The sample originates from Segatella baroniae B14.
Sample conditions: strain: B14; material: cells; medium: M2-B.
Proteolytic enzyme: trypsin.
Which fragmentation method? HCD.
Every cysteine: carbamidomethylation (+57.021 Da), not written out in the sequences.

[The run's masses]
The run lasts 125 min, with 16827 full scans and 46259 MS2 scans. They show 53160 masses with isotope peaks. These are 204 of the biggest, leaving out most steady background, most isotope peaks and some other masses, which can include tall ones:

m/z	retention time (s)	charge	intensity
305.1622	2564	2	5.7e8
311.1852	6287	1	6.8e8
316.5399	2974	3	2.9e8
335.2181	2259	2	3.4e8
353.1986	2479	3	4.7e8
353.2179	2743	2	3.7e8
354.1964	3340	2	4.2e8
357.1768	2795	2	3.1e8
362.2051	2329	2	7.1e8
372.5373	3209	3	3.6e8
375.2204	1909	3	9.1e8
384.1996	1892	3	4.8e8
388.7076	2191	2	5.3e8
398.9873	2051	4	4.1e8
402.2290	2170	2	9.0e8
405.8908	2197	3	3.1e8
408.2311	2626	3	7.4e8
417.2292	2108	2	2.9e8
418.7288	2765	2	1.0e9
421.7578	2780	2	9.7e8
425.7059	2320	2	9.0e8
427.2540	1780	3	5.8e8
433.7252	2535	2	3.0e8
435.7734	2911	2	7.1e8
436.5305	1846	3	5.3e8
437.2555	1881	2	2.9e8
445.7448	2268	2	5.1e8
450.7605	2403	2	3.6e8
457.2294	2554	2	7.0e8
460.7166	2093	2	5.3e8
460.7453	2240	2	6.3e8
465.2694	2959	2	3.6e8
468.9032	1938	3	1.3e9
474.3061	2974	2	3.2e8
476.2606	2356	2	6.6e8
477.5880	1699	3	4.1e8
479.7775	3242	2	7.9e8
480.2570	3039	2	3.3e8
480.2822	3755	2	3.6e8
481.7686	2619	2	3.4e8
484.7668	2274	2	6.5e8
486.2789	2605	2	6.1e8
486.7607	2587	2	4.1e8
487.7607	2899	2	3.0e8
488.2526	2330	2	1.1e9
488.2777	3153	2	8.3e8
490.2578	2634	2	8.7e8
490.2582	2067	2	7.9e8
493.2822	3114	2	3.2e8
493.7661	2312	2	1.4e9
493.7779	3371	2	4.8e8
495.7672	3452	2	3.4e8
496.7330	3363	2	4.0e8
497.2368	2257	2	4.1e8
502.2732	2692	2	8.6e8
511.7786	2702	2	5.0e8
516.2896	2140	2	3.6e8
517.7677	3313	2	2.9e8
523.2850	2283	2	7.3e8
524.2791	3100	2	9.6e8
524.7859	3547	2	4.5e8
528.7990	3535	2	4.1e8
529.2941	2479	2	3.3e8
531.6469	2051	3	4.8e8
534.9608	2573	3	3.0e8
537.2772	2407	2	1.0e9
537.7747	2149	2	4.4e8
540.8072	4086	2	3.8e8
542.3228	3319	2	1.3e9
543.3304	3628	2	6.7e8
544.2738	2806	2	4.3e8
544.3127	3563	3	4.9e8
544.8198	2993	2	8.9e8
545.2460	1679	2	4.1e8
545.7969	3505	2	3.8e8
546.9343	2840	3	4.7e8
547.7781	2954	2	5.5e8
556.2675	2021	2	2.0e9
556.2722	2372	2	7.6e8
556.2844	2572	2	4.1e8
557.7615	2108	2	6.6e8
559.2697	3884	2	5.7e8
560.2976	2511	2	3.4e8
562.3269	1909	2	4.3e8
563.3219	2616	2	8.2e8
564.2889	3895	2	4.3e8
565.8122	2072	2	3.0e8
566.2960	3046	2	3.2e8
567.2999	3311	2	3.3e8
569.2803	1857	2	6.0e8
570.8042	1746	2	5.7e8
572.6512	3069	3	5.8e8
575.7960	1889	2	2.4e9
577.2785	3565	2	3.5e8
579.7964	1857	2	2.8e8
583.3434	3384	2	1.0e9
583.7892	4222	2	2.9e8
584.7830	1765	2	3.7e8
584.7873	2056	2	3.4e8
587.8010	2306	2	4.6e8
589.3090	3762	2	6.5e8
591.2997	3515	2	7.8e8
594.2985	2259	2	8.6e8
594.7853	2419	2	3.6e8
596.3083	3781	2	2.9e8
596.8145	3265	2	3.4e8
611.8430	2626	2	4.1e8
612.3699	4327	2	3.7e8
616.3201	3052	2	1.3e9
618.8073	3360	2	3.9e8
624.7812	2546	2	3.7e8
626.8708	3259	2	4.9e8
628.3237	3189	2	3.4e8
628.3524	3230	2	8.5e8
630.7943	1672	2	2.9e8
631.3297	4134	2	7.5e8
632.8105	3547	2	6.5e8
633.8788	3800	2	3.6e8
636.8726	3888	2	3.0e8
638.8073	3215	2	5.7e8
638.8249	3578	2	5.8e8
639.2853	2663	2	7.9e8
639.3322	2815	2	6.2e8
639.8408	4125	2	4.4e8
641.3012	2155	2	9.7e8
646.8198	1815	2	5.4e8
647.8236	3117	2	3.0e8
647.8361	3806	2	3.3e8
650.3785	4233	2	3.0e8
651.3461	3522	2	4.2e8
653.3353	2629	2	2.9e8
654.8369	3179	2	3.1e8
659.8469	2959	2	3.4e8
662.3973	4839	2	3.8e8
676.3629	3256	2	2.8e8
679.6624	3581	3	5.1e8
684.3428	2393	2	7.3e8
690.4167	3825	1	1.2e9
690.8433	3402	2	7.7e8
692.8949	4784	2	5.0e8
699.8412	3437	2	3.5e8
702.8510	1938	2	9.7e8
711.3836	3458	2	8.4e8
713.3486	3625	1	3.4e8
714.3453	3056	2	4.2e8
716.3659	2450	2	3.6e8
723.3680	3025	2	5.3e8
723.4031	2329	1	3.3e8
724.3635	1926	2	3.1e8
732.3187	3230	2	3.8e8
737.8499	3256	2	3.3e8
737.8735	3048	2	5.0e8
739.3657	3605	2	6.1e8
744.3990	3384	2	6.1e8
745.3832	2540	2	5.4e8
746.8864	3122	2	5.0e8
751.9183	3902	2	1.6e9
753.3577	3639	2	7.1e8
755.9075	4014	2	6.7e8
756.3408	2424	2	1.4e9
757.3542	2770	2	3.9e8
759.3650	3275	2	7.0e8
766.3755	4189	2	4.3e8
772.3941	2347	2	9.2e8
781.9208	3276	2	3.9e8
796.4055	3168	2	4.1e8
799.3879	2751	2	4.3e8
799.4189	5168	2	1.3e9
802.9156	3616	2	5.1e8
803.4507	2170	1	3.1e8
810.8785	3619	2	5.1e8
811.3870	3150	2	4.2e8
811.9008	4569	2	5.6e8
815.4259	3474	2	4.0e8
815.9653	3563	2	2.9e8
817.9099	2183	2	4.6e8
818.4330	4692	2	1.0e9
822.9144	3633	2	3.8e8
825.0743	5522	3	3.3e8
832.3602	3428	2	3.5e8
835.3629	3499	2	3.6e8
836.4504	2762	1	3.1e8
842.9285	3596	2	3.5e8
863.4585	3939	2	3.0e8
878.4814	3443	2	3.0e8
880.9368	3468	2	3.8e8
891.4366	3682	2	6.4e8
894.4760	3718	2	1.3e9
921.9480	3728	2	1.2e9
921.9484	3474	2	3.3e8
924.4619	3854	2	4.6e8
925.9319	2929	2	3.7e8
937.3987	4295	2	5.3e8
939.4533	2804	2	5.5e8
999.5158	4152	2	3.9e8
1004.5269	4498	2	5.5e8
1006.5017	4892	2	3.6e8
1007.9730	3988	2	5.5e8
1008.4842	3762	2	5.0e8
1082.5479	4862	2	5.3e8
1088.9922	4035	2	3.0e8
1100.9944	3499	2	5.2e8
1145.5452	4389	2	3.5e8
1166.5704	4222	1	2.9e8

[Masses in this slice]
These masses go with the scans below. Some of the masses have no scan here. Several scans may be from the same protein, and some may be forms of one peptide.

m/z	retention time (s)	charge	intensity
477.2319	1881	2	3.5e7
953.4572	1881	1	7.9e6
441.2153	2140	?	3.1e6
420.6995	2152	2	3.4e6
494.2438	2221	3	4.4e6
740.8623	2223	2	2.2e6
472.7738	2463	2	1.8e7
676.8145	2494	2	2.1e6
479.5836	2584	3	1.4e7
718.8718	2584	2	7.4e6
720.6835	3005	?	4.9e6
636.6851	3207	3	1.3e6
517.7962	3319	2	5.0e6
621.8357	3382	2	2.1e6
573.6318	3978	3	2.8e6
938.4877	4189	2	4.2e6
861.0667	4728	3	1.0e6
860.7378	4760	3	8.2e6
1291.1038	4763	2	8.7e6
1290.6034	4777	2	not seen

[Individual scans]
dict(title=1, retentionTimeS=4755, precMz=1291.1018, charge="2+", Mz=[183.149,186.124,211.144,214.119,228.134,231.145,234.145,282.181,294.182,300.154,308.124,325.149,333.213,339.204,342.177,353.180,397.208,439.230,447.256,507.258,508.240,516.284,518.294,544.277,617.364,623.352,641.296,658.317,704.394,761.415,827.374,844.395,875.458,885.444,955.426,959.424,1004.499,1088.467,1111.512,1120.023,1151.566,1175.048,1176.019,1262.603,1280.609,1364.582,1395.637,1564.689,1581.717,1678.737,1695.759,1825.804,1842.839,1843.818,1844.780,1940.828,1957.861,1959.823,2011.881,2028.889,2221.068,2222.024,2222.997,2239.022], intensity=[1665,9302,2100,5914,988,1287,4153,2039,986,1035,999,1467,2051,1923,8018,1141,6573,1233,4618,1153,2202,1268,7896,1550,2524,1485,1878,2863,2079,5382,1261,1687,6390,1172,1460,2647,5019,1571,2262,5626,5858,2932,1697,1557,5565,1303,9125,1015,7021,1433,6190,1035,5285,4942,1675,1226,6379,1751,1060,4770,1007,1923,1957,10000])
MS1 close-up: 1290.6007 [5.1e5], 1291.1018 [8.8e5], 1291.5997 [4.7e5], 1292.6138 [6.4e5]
Top hit: NVQPLADFNWDEFENGSVANVSK as its M+1 isotope
Conf.: near certain, 99%
Source protein: Small ribosomal subunit protein bS1 (PBR_2594, D8DYU9, Segatella baroniae)
Marked peaks:
- 234.145: y2
- 333.213: y3
- 447.256: y4
- 518.294: y5
- 617.364: y6
- 704.394: y7
- 761.415: y8
- 875.458: y9
- 1004.499: y10
- 1151.566: y11
- 1280.609: y12
- 1395.637: y13
- 1581.717: y14
- 1695.759: y15
- 1842.839: y16
- 1957.861: y17
- 2028.889: y18
- 2239.022: y20
- 1120.023: y20^2
- 214.119: b2
- 342.177: b3
- 439.230: b4
- 623.352: b6
- 885.444: b8
- 1262.603: y12-H2O
- 1564.689: y14-NH3
- 1678.737: y15-NH3
- 1825.804: y16-NH3
- 1940.828: y17-NH3
- 2011.881: y18-NH3
- 1111.512: y20-NH3^2
- 1175.048: y21-H2O^2
- 325.149: b3-NH3
- 186.124: a2
- 183.149: PL-CO internal
- 211.144: PL internal
- 228.134: VQ internal
- 282.181: PLA internal
- 300.154: LAD internal
- 339.204: QPL internal
- 397.208: PLAD internal
- 544.277: PLADF internal
- 658.317: PLADFN internal

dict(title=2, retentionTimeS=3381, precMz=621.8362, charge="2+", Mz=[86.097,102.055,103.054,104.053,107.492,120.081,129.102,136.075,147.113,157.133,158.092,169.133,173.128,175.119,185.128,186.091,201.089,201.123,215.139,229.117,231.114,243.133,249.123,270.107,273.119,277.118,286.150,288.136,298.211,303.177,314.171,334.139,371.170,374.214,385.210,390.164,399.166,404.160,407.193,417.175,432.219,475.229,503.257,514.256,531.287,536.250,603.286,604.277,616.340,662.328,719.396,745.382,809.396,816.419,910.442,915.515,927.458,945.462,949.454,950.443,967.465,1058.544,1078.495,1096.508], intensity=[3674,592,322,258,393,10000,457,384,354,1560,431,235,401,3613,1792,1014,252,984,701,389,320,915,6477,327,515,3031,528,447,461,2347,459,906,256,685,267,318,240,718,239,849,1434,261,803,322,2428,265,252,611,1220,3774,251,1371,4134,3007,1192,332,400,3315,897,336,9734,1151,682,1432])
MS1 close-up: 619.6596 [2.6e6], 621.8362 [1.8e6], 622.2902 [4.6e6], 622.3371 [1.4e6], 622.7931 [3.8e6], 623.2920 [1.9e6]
Top hit: ALIEAELEAQR
Conf.: near certain, 99%
Source protein: Small ribosomal subunit protein bS1 (PBR_2594, D8DYU9, Segatella baroniae)
Marked peaks:
- 175.119: y1
- 303.177: y2
- 374.214: y3
- 503.257: y4
- 616.340: y5
- 745.382: y6
- 816.419: y7
- 945.462: y8
- 1058.544: y9
- 185.128: b2
- 298.211: b3
- 158.092: y1-NH3
- 286.150: y2-NH3
- 927.458: y8-H2O
- 157.133: a2
- 314.171: IEA internal
- 86.097: immonium L/I
- 102.055: immonium E
Another precursor seems to contribute: FEGTFMVEQR (2+, m/z 622.29): b2 277.118, b3 334.139, y3 432.219, y4 531.287, y5 662.328, y6 809.396, y7 910.442, y8 967.465, y9 1096.508

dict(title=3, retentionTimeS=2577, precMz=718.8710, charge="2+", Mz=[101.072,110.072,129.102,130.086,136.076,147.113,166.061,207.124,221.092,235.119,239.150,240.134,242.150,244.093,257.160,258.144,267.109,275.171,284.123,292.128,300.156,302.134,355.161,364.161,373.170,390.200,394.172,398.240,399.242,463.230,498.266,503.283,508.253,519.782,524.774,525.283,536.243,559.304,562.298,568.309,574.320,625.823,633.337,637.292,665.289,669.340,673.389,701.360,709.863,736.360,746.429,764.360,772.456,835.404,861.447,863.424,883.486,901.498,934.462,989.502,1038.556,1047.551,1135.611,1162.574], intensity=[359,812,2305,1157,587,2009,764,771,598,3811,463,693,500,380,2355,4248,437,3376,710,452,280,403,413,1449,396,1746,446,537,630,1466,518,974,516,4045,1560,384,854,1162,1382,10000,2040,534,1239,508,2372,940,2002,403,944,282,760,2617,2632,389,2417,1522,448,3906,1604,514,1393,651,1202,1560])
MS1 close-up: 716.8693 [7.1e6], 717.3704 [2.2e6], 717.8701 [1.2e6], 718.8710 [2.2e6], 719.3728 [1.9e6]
Top hit: VSDPHEVVALDQK
Conf.: near certain, 99%
Source protein: Small ribosomal subunit protein bS1 (PBR_2594, D8DYU9, Segatella baroniae)
Marked peaks:
- 147.113: y1
- 275.171: y2
- 390.200: y3
- 503.283: y4
- 574.320: y5
- 673.389: y6
- 772.456: y7
- 901.498: y8
- 1038.556: y9
- 519.782: y9^2
- 1135.611: y10
- 568.309: y10^2
- 625.823: y11^2
- 669.340: y12^2
- 302.134: b3
- 536.243: b5
- 665.289: b6
- 764.360: b7
- 863.424: b8
- 934.462: b9
- 1047.551: b10
- 1162.574: b11
- 129.102: y1-H2O
- 130.086: y1-NH3
- 257.160: y2-H2O
- 258.144: y2-NH3
- 373.170: y3-NH3
- 883.486: y8-H2O
- 559.304: y10-H2O^2
- 284.123: b3-H2O
- 508.253: a5
- 637.292: a6
- 736.360: a7
- 709.863: precursor-H2O^2
- 207.124: PH-CO internal
- 235.119: PH internal
- 244.093: DQ internal
- 267.109: HE internal
- 300.156: ALD internal
- 364.161: PHE internal
- 463.230: PHEV internal
- 562.298: PHEVV internal
- 633.337: PHEVVA internal
- 101.072: immonium Q
- 110.072: immonium H

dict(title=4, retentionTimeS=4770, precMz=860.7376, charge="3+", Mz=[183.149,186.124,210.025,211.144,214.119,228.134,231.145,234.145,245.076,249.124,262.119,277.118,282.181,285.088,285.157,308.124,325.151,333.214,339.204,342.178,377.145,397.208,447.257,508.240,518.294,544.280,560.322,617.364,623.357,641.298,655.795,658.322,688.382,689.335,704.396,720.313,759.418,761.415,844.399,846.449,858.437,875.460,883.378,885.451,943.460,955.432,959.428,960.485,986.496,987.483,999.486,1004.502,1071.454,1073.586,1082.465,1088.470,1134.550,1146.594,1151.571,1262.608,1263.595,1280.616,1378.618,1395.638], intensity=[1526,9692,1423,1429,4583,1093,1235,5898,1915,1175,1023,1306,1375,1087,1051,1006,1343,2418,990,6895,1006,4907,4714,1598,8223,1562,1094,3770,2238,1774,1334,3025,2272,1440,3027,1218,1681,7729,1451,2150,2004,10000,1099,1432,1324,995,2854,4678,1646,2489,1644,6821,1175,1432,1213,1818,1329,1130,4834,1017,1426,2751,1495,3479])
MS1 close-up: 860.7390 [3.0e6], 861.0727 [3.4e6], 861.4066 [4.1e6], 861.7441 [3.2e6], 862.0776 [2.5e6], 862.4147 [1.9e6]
Top hit: NVQPLADFNWDEFENGSVANVSK
Conf.: near certain, 99%
Source protein: Small ribosomal subunit protein bS1 (PBR_2594, D8DYU9, Segatella baroniae)
Marked peaks:
- 234.145: y2
- 333.214: y3
- 447.257: y4
- 518.294: y5
- 617.364: y6
- 704.396: y7
- 761.415: y8
- 875.460: y9
- 1004.502: y10
- 1151.571: y11
- 1280.616: y12
- 1395.638: y13
- 214.119: b2
- 342.178: b3
- 623.357: b6
- 885.451: b8
- 999.486: b9
- 858.437: y9-NH3
- 986.496: y10-H2O
- 987.483: y10-NH3
- 1134.550: y11-NH3
- 1262.608: y12-H2O
- 1263.595: y12-NH3
- 1378.618: y13-NH3
- 325.151: b3-NH3
- 186.124: a2
- 183.149: PL-CO internal
- 211.144: PL internal
- 228.134: VQ internal
- 245.076: DE internal
- 249.124: EF-CO internal
- 262.119: FN internal
- 277.118: EF internal
- 282.181: PLA internal
- 285.157: VAN internal
- 339.204: QPL internal
- 377.145: DFN internal
- 397.208: PLAD internal
- 544.280: PLADF internal
- 658.322: PLADFN internal

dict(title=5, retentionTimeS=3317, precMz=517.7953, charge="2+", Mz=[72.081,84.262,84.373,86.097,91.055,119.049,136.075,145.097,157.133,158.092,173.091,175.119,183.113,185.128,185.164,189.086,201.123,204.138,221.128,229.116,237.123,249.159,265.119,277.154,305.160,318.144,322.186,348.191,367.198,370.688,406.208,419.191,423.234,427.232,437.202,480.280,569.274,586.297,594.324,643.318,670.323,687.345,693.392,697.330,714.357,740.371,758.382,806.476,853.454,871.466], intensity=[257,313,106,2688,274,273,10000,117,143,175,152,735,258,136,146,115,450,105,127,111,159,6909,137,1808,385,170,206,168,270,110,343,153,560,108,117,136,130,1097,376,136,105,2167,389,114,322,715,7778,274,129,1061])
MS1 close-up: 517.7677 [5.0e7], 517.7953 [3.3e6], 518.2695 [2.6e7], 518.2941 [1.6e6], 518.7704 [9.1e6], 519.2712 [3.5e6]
Top hit: EVIVNIGYK
Conf.: near certain, 98%
Source protein: Small ribosomal subunit protein bS1 (PBR_2594, D8DYU9, Segatella baroniae)
Marked peaks:
- 367.198: y3
- 480.280: y4
- 594.324: y5
- 693.392: y6
- 806.476: y7
- 229.116: b2
- 201.123: a2
- 72.081: immonium V
- 86.097: immonium L/I
- 136.075: immonium Y
Another precursor seems to contribute: YLATYTFR (2+, m/z 517.77): y1 175.119, b2 277.154, y2 322.186, b3 348.191, y3 423.234, y4 586.297, y5 687.345, y6 758.382, y7 871.466

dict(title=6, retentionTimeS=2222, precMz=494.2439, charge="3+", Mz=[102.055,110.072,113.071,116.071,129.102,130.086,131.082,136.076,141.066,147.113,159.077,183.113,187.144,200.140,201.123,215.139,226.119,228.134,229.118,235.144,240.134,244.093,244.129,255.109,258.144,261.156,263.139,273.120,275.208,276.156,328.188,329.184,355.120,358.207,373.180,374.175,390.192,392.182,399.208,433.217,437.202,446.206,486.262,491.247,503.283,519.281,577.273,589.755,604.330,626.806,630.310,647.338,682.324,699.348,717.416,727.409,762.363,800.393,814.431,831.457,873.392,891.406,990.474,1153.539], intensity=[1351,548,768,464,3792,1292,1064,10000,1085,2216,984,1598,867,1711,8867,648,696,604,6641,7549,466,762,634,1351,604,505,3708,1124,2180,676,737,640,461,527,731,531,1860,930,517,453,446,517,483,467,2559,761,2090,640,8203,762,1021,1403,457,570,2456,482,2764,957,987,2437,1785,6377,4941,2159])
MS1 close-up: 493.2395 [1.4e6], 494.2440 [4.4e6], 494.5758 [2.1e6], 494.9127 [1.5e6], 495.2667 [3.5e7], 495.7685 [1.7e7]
Top hit: VEVYVEDQEDKK
Conf.: near certain, 99%
Source protein: Small ribosomal subunit protein bS1 (PBR_2594, D8DYU9, Segatella baroniae)
Marked peaks:
- 147.113: y1
- 275.208: y2
- 519.281: y4
- 647.338: y5
- 762.363: y6
- 891.406: y7
- 446.206: y7^2
- 990.474: y8
- 1153.539: y9
- 577.273: y9^2
- 626.806: y10^2
- 229.118: b2
- 328.188: b3
- 491.247: b4
- 129.102: y1-H2O
- 130.086: y1-NH3
- 630.310: y5-NH3
- 873.392: y7-H2O
- 437.202: y7-H2O^2
- 682.324: y11-H2O^2
- 201.123: a2
- 235.144: VY-CO internal
- 244.093: DQ internal
- 244.129: DK internal
- 263.139: VY internal
- 392.182: EVY internal
- 102.055: immonium E
- 136.076: immonium Y

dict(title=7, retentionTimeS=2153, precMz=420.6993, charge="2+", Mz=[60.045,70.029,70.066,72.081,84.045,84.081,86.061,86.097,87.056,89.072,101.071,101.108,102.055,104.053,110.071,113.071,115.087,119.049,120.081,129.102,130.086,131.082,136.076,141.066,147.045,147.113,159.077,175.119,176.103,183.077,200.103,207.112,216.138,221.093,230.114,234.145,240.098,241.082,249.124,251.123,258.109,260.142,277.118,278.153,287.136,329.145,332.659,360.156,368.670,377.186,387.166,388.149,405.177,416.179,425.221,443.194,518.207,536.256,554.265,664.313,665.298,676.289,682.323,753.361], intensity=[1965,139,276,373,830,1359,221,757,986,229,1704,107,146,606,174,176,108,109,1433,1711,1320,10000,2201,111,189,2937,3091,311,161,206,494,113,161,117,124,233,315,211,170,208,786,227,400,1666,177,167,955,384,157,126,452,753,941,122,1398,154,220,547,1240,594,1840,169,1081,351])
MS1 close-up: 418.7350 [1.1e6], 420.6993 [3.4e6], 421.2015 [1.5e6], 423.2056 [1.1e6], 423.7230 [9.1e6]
Top hit: SAQEFMK
Conf.: near certain, 99%
Source protein: Small ribosomal subunit protein bS1 (PBR_2594, D8DYU9, Segatella baroniae)
Marked peaks:
- 147.113: y1
- 278.153: y2
- 425.221: y3
- 554.265: y4
- 682.323: y5
- 753.361: y6
- 377.186: y6^2
- 159.077: b2
- 287.136: b3
- 416.179: b4
- 129.102: y1-H2O
- 130.086: y1-NH3
- 260.142: y2-H2O
- 536.256: y4-H2O
- 664.313: y5-H2O
- 665.298: y5-NH3
- 332.659: y5-H2O^2
- 368.670: y6-NH3^2
- 141.066: b2-H2O
- 60.045: a1
- 131.082: a2
- 200.103: AQ internal
- 230.114: QE-CO internal
- 240.098: QE-H2O internal
- 249.124: EF-CO internal
- 258.109: QE internal
- 277.118: EF internal
- 329.145: AQE internal
- 387.166: QEF-H2O internal
- 405.177: QEF internal
- 84.045: immonium E-H2O
- 84.081: immonium K-NH3
- 101.071: immonium Q
- 101.108: immonium K
- 102.055: immonium E
- 104.053: immonium M
- 120.081: immonium F

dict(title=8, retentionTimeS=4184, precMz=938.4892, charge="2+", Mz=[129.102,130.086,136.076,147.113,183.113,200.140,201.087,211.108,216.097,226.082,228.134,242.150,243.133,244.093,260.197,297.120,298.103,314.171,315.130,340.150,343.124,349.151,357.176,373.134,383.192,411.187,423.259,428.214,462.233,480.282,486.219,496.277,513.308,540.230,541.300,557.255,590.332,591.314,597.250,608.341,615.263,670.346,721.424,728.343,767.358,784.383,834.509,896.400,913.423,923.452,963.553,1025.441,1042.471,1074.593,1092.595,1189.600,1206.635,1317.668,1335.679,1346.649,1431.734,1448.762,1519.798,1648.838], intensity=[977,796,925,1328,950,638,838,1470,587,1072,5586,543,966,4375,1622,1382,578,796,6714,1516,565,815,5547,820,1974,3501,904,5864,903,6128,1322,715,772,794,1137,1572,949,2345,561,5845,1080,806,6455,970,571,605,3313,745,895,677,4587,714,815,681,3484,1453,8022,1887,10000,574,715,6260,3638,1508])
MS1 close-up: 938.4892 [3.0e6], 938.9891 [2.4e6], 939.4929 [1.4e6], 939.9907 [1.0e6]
Top hit: INEALENEEIIQGYIK
Conf.: near certain, 99%
Source protein: Small ribosomal subunit protein bS1 (PBR_2594, D8DYU9, Segatella baroniae)
Marked peaks:
- 147.113: y1
- 260.197: y2
- 423.259: y3
- 480.282: y4
- 608.341: y5
- 721.424: y6
- 834.509: y7
- 963.553: y8
- 1092.595: y9
- 1206.635: y10
- 1335.679: y11
- 1448.762: y12
- 1519.798: y13
- 1648.838: y14
- 228.134: b2
- 357.176: b3
- 428.214: b4
- 541.300: b5
- 670.346: b6
- 784.383: b7
- 913.423: b8
- 1042.471: b9
- 129.102: y1-H2O
- 130.086: y1-NH3
- 591.314: y5-NH3
- 1189.600: y10-NH3
- 1317.668: y11-H2O
- 1431.734: y12-NH3
- 211.108: b2-NH3
- 340.150: b3-NH3
- 411.187: b4-NH3
- 767.358: b7-NH3
- 896.400: b8-NH3
- 1025.441: b9-NH3
- 200.140: a2
- 201.087: EA internal
- 216.097: NE-CO internal
- 226.082: NE-H2O internal
- 242.150: IQ internal
- 243.133: LE internal
- 244.093: NE internal
- 297.120: NEA-H2O internal
- 314.171: EAL internal
- 315.130: NEA internal
- 349.151: QGY internal
- 373.134: ENE internal
- 462.233: IQGY internal
- 486.219: LENE internal
- 136.076: immonium Y

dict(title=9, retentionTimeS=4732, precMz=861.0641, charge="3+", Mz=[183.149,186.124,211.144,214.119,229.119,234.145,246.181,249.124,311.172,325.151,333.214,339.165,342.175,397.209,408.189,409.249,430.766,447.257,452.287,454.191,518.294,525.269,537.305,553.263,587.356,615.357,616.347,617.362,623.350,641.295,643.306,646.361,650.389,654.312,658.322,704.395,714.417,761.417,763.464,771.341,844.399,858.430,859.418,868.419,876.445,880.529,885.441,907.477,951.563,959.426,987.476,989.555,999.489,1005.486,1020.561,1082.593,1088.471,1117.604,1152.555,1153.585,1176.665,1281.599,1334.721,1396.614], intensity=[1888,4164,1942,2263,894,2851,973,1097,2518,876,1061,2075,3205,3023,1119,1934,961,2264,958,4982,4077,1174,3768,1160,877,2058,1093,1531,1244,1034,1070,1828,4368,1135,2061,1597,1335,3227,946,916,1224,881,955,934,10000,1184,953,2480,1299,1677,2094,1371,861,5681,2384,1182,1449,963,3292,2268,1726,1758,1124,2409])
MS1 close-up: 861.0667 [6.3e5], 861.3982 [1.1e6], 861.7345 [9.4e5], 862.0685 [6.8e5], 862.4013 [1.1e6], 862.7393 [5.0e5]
Compared with scan 4, this peptide measures about 0.98 Da heavier. The peaks in common include scan 4's b9, y2, y3, y4, y5, y6, y7 and y8. Moved by the same mass: that scan's y9 to 876.445, y10 to 1005.486, y11 to 1152.555, y12 to 1281.599, y13 to 1396.614.
Top hit: NVQPLADFNWDEFEN(deam)GSVANVSK
Conf.: near certain, 99%
Source protein: Small ribosomal subunit protein bS1 (PBR_2594, D8DYU9, Segatella baroniae)
Marked peaks:
- 234.145: y2
- 333.214: y3
- 447.257: y4
- 518.294: y5
- 617.362: y6
- 704.395: y7
- 761.417: y8
- 876.445: y9
- 1005.486: y10
- 1152.555: y11
- 1281.599: y12
- 1396.614: y13
- 214.119: b2
- 342.175: b3
- 623.350: b6
- 885.441: b8
- 999.489: b9
- 858.430: y9-H2O
- 859.418: y9-NH3
- 987.476: y10-H2O
- 325.151: b3-NH3
- 868.419: b8-NH3
- 186.124: a2
- 183.149: PL-CO internal
- 211.144: PL internal
- 397.209: PLAD internal
- 658.322: PLADFN internal

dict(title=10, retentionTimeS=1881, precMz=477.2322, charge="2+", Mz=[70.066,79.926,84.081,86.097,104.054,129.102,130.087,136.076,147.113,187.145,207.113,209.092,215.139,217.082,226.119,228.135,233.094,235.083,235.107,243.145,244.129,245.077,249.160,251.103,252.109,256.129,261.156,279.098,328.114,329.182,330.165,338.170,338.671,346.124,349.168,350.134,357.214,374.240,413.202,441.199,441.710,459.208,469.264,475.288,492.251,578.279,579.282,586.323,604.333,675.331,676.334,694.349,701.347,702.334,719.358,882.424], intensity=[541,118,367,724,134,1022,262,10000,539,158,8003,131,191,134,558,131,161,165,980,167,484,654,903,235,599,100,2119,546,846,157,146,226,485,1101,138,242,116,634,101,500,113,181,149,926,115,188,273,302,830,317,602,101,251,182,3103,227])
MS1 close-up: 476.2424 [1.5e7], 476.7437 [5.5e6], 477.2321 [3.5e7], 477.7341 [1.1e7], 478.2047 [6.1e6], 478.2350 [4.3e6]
Top hit: AYDETLNK
Conf.: near certain, 99%
Source protein: Small ribosomal subunit protein bS1 (PBR_2594, D8DYU9, Segatella baroniae)
Marked peaks:
- 147.113: y1
- 261.156: y2
- 374.240: y3
- 475.288: y4
- 604.333: y5
- 719.358: y6
- 882.424: y7
- 441.710: y7^2
- 235.107: b2
- 350.134: b3
- 129.102: y1-H2O
- 130.087: y1-NH3
- 243.145: y2-H2O
- 244.129: y2-NH3
- 357.214: y3-NH3
- 586.323: y5-H2O
- 701.347: y6-H2O
- 702.334: y6-NH3
- 207.113: a2
- 187.145: TL-CO internal
- 215.139: TL internal
- 217.082: DE-CO internal
- 228.135: LN internal
- 245.077: DE internal
- 251.103: YD-CO internal
- 279.098: YD internal
- 328.114: DET-H2O internal
- 329.182: TLN internal
- 346.124: DET internal
- 459.208: DETL internal
- 84.081: immonium K-NH3
- 86.097: immonium L/I
- 136.076: immonium Y

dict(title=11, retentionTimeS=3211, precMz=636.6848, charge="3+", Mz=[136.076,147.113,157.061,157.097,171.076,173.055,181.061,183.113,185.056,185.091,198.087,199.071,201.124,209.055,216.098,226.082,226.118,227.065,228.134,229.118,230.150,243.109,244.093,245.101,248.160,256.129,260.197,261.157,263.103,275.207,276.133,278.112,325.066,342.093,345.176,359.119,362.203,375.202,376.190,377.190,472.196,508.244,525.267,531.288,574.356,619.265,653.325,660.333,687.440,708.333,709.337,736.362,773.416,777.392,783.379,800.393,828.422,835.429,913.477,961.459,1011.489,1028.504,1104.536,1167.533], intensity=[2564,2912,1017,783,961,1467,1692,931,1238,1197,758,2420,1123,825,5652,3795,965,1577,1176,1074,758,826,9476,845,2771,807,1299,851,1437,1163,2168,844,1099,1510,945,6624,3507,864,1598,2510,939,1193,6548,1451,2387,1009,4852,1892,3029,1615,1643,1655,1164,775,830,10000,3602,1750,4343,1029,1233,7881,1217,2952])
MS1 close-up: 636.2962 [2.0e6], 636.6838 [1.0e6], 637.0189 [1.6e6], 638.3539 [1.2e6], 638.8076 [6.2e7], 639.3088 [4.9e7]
Top hit: IQEHEVVEGTVIALDKK
Conf.: very likely, 90%
Source protein: Small ribosomal subunit protein bS1 (PBR_2594, D8DYU9, Segatella baroniae)
Marked peaks:
- 147.113: y1
- 275.207: y2
- 574.356: y5
- 687.440: y6
- 736.362: b6
- 835.429: b7
- 1104.536: b10-H2O

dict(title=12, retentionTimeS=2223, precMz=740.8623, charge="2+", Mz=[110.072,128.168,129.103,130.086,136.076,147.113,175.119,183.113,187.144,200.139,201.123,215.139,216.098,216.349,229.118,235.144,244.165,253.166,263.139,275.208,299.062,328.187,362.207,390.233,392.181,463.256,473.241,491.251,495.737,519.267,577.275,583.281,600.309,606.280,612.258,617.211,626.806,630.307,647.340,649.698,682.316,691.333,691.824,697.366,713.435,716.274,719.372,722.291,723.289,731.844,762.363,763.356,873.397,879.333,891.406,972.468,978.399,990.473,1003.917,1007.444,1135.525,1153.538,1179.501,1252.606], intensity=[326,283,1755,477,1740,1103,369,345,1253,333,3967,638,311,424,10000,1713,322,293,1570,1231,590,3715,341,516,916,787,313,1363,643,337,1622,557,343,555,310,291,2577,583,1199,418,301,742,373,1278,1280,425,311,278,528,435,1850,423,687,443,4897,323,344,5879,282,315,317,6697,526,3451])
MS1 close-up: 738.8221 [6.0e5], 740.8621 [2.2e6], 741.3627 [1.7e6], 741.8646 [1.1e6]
Same neutral mass as scan 6, in a different charge state and at about the same time. The peaks in common include that scan's y2, y5, y6, y7, y8, y9, y9^2 and y10^2.
Top hit: VEVYVEDQEDKK
Conf.: near certain, 99%
Source protein: Small ribosomal subunit protein bS1 (PBR_2594, D8DYU9, Segatella baroniae)
Marked peaks:
- 147.113: y1
- 275.208: y2
- 390.233: y3
- 647.340: y5
- 762.363: y6
- 891.406: y7
- 990.473: y8
- 495.737: y8^2
- 1153.538: y9
- 577.275: y9^2
- 1252.606: y10
- 626.806: y10^2
- 691.333: y11^2
- 229.118: b2
- 328.187: b3
- 491.251: b4
- 129.103: y1-H2O
- 130.086: y1-NH3
- 630.307: y5-NH3
- 873.397: y7-H2O
- 972.468: y8-H2O
- 1135.525: y9-H2O
- 682.316: y11-H2O^2
- 473.241: b4-H2O
- 201.123: a2
- 463.256: a4
- 235.144: VY-CO internal
- 263.139: VY internal
- 362.207: VYV internal
- 392.181: EVY internal
- 136.076: immonium Y

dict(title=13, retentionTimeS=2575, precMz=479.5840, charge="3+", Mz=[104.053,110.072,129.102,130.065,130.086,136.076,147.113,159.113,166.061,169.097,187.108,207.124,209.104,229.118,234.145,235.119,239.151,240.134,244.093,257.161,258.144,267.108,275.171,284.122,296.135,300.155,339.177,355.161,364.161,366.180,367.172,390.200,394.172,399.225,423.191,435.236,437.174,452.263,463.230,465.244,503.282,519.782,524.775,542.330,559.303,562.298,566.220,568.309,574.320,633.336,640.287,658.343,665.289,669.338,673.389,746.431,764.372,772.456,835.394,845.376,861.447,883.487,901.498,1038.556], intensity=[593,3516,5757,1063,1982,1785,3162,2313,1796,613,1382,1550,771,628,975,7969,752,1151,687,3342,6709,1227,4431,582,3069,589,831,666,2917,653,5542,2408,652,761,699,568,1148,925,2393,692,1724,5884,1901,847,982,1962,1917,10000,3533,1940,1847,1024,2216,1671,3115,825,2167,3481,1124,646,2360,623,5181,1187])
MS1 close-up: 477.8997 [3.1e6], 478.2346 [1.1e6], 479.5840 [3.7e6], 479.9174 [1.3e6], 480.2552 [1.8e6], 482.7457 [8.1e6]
Same neutral mass as scan 3, at another charge and at about the same time. Recurring here: scan 3's y5, y6, y7, y8, y9, y9^2, y10^2 and y12^2.
Top hit: VSDPHEVVALDQK
Conf.: near certain, 99%
Source protein: Small ribosomal subunit protein bS1 (PBR_2594, D8DYU9, Segatella baroniae)
Marked peaks:
- 147.113: y1
- 275.171: y2
- 390.200: y3
- 503.282: y4
- 574.320: y5
- 673.389: y6
- 772.456: y7
- 901.498: y8
- 1038.556: y9
- 519.782: y9^2
- 568.309: y10^2
- 669.338: y12^2
- 187.108: b2
- 665.289: b6
- 129.102: y1-H2O
- 130.086: y1-NH3
- 257.161: y2-H2O
- 258.144: y2-NH3
- 883.487: y8-H2O
- 559.303: y10-H2O^2
- 169.097: b2-H2O
- 284.122: b3-H2O
- 159.113: a2
- 207.124: PH-CO internal
- 229.118: EV internal
- 235.119: PH internal
- 244.093: DQ internal
- 267.108: HE internal
- 300.155: ALD internal
- 364.161: PHE internal
- 366.180: HEV internal
- 399.225: EVVA internal
- 463.230: PHEV internal
- 465.244: HEVV internal
- 562.298: PHEVV internal
- 633.336: PHEVVA internal
- 110.072: immonium H

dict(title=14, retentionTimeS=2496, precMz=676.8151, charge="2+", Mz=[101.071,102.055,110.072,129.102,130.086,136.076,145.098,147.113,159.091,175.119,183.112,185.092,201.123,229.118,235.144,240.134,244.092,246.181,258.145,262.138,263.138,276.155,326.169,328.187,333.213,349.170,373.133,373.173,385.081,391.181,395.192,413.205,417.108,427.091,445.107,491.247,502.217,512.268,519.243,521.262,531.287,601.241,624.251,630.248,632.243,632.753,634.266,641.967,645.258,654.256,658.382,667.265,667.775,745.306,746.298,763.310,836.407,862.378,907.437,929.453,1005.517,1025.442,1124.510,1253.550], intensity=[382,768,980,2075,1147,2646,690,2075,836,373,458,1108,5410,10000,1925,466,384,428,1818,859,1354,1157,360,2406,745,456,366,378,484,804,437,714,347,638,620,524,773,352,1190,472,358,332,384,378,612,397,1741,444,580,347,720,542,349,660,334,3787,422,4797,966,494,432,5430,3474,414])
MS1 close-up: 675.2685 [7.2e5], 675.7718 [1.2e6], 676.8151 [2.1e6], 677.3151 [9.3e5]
Relative to scan 6, the neutral mass is about 128.09 Da lighter. Recurring here: scan 6's b2, b3, b4 and y1. Shifted by that mass: scan 6's y4 to 391.181 (y3 here), y5 to 519.243 (y4 here), y6 to 634.266 (y5 here), y7 to 763.310 (y6 here), y8 to 862.378 (y7 here).
Top hit: VEVYVEDQEDK
Conf.: near certain, 99%
Source protein: Small ribosomal subunit protein bS1 (PBR_2594, D8DYU9, Segatella baroniae)
Marked peaks:
- 147.113: y1
- 262.138: y2
- 391.181: y3
- 519.243: y4
- 634.266: y5
- 763.310: y6
- 862.378: y7
- 1025.442: y8
- 1124.510: y9
- 1253.550: y10
- 229.118: b2
- 328.187: b3
- 491.247: b4
- 129.102: y1-H2O
- 130.086: y1-NH3
- 373.173: y3-H2O
- 502.217: y4-NH3
- 745.306: y6-H2O
- 201.123: a2
- 235.144: VY-CO internal
- 244.092: DQ internal
- 263.138: VY internal
- 373.133: EDQ internal
- 101.071: immonium Q
- 102.055: immonium E
- 136.076: immonium Y

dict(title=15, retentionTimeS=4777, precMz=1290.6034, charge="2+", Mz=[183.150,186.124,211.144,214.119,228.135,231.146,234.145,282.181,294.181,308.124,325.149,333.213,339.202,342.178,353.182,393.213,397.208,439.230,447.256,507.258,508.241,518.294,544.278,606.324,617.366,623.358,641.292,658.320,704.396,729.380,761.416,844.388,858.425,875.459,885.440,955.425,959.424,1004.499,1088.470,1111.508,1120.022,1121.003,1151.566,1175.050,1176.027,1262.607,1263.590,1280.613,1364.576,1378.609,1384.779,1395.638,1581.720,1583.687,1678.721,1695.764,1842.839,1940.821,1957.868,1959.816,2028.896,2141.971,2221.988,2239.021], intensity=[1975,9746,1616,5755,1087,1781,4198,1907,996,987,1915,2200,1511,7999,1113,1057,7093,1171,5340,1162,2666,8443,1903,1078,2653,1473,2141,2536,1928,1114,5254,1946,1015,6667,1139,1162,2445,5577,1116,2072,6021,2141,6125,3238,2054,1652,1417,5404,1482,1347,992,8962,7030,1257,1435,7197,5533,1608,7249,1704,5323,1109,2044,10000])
The same neutral mass as scan 4, at another charge and at about the same time. Recurring here: that scan's y6, y7, y8, y9, y10, y11, y12 and y13.
Top hit: NVQPLADFNWDEFENGSVANVSK
Conf.: near certain, 99%
Source protein: Small ribosomal subunit protein bS1 (PBR_2594, D8DYU9, Segatella baroniae)
Marked peaks:
- 234.145: y2
- 333.213: y3
- 447.256: y4
- 518.294: y5
- 617.366: y6
- 704.396: y7
- 761.416: y8
- 875.459: y9
- 1004.499: y10
- 1151.566: y11
- 1280.613: y12
- 1395.638: y13
- 1581.720: y14
- 1695.764: y15
- 1842.839: y16
- 1957.868: y17
- 2028.896: y18
- 2141.971: y19
- 2239.021: y20
- 1120.022: y20^2
- 214.119: b2
- 342.178: b3
- 439.230: b4
- 623.358: b6
- 885.440: b8
- 858.425: y9-NH3
- 1262.607: y12-H2O
- 1263.590: y12-NH3
- 1378.609: y13-NH3
- 1678.721: y15-NH3
- 1940.821: y17-NH3
- 2221.988: y20-NH3
- 1111.508: y20-NH3^2
- 1175.050: y21-H2O^2
- 325.149: b3-NH3
- 606.324: b6-NH3
- 186.124: a2
- 183.150: PL-CO internal
- 211.144: PL internal
- 228.135: VQ internal
- 282.181: PLA internal
- 339.202: QPL internal
- 397.208: PLAD internal
- 544.278: PLADF internal
- 658.320: PLADFN internal

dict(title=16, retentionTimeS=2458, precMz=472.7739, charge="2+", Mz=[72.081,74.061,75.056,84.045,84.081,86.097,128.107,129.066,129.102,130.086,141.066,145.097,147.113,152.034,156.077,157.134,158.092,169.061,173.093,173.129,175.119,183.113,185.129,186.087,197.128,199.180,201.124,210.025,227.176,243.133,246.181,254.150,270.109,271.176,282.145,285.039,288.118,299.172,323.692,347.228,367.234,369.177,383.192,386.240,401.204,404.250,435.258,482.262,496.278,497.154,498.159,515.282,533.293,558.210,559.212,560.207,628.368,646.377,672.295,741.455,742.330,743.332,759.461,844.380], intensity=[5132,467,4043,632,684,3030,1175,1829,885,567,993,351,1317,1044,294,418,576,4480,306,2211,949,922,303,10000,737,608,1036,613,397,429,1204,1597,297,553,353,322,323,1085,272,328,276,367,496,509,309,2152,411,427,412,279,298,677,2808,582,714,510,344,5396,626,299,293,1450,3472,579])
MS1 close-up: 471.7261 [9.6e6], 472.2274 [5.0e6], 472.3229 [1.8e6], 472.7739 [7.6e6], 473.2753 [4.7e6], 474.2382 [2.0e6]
Top hit: GQILEGTVK
Conf.: near certain, 99%
Source protein: Small ribosomal subunit protein bS1 (PBR_2594, D8DYU9, Segatella baroniae)
Marked peaks:
- 147.113: y1
- 246.181: y2
- 347.228: y3
- 404.250: y4
- 533.293: y5
- 646.377: y6
- 323.692: y6^2
- 759.461: y7
- 186.087: b2
- 299.172: b3
- 129.102: y1-H2O
- 130.086: y1-NH3
- 386.240: y4-H2O
- 515.282: y5-H2O
- 628.368: y6-H2O
- 741.455: y7-H2O
- 435.258: y8-H2O^2
- 169.061: b2-NH3
- 282.145: b3-NH3
- 158.092: a2
- 271.176: a3
- 173.129: TV-CO internal
- 183.113: TV-H2O internal
- 199.180: IL-CO internal
- 201.124: TV internal
- 227.176: IL internal
- 243.133: LE internal
- 270.109: EGT-H2O internal
- 288.118: EGT internal
- 401.204: LEGT internal
- 72.081: immonium V
- 74.061: immonium T
- 84.045: immonium E-H2O
- 84.081: immonium K-NH3
- 86.097: immonium L/I

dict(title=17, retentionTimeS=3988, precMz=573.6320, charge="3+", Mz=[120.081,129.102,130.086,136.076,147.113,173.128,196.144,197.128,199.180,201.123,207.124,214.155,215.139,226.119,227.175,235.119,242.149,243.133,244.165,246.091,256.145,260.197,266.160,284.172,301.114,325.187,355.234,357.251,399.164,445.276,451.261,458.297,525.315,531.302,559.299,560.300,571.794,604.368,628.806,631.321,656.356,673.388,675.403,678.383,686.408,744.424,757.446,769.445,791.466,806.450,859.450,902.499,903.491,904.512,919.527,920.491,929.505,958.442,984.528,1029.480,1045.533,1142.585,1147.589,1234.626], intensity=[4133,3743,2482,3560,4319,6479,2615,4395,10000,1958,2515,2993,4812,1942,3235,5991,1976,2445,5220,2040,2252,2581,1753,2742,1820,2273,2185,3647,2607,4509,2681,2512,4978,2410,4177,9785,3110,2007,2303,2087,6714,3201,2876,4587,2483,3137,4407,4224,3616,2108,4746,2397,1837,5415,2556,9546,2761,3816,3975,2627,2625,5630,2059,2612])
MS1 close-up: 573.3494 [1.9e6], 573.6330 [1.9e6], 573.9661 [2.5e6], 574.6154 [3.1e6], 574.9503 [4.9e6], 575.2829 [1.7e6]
Top hit: QLTPHPWDALDANLK
Conf.: near certain, 99%
Source protein: Small ribosomal subunit protein bS1 (PBR_2594, D8DYU9, Segatella baroniae)
Marked peaks:
- 147.113: y1
- 260.197: y2
- 445.276: y4
- 560.300: y5
- 673.388: y6
- 744.424: y7
- 859.450: y8
- 1045.533: y9
- 1142.585: y10
- 571.794: y10^2
- 242.149: b2
- 129.102: y1-H2O
- 130.086: y1-NH3
- 631.321: y11-H2O^2
- 325.187: b3-H2O
- 559.299: b5-H2O
- 656.356: b6-H2O
- 958.442: b8-NH3
- 1029.480: b9-NH3
- 628.806: b11-H2O^2
- 214.155: a2
- 301.114: DAN internal
- 399.164: PWD internal
Another precursor seems to contribute: LLQIGYTLPK (2+, m/z 573.35): b2 227.175, y2 244.165, b3 355.234, y3 357.251, y4 458.297, y6 678.383, y7 791.466, y8 919.527

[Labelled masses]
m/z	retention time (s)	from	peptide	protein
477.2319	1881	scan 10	AYDETLNK	Small ribosomal subunit protein bS1 (D8DYU9)
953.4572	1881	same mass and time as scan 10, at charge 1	AYDETLNK	Small ribosomal subunit protein bS1 (D8DYU9)
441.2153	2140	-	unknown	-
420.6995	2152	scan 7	SAQEFMK	Small ribosomal subunit protein bS1 (D8DYU9)
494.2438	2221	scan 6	VEVYVEDQEDKK	Small ribosomal subunit protein bS1 (D8DYU9)
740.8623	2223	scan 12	VEVYVEDQEDKK	Small ribosomal subunit protein bS1 (D8DYU9)
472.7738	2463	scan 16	GQILEGTVK	Small ribosomal subunit protein bS1 (D8DYU9)
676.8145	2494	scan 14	VEVYVEDQEDK	Small ribosomal subunit protein bS1 (D8DYU9)
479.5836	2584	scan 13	VSDPHEVVALDQK	Small ribosomal subunit protein bS1 (D8DYU9)
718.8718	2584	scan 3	VSDPHEVVALDQK	Small ribosomal subunit protein bS1 (D8DYU9)
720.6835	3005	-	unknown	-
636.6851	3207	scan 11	IQEHEVVEGTVIALDKK	Small ribosomal subunit protein bS1 (D8DYU9)
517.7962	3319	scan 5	EVIVNIGYK	Small ribosomal subunit protein bS1 (D8DYU9)
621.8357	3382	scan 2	ALIEAELEAQR	Small ribosomal subunit protein bS1 (D8DYU9)
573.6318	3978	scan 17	QLTPHPWDALDANLK	Small ribosomal subunit protein bS1 (D8DYU9)
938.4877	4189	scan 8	INEALENEEIIQGYIK	Small ribosomal subunit protein bS1 (D8DYU9)
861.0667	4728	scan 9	NVQPLADFNWDEFEN(deam)GSVANVSK	Small ribosomal subunit protein bS1 (D8DYU9)
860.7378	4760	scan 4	NVQPLADFNWDEFENGSVANVSK	Small ribosomal subunit protein bS1 (D8DYU9)
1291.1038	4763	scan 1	NVQPLADFNWDEFENGSVANVSK as its M+1 isotope	Small ribosomal subunit protein bS1 (D8DYU9)
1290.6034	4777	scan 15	NVQPLADFNWDEFENGSVANVSK	Small ribosomal subunit protein bS1 (D8DYU9)

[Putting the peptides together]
- Scans 1, 2, 3, 4, 5, 6, 7, 8, 9, 10, 11, 12, 13, 14, 15, 16 and 17: 12 peptides of Small ribosomal subunit protein bS1 (PBR_2594, D8DYU9, Segatella baroniae). These scans cover residues 6-28, 34-67, 89-100, 119-134, 193-203, 213-221, 249-261, 282-296 and 338-344 of its 593 residues.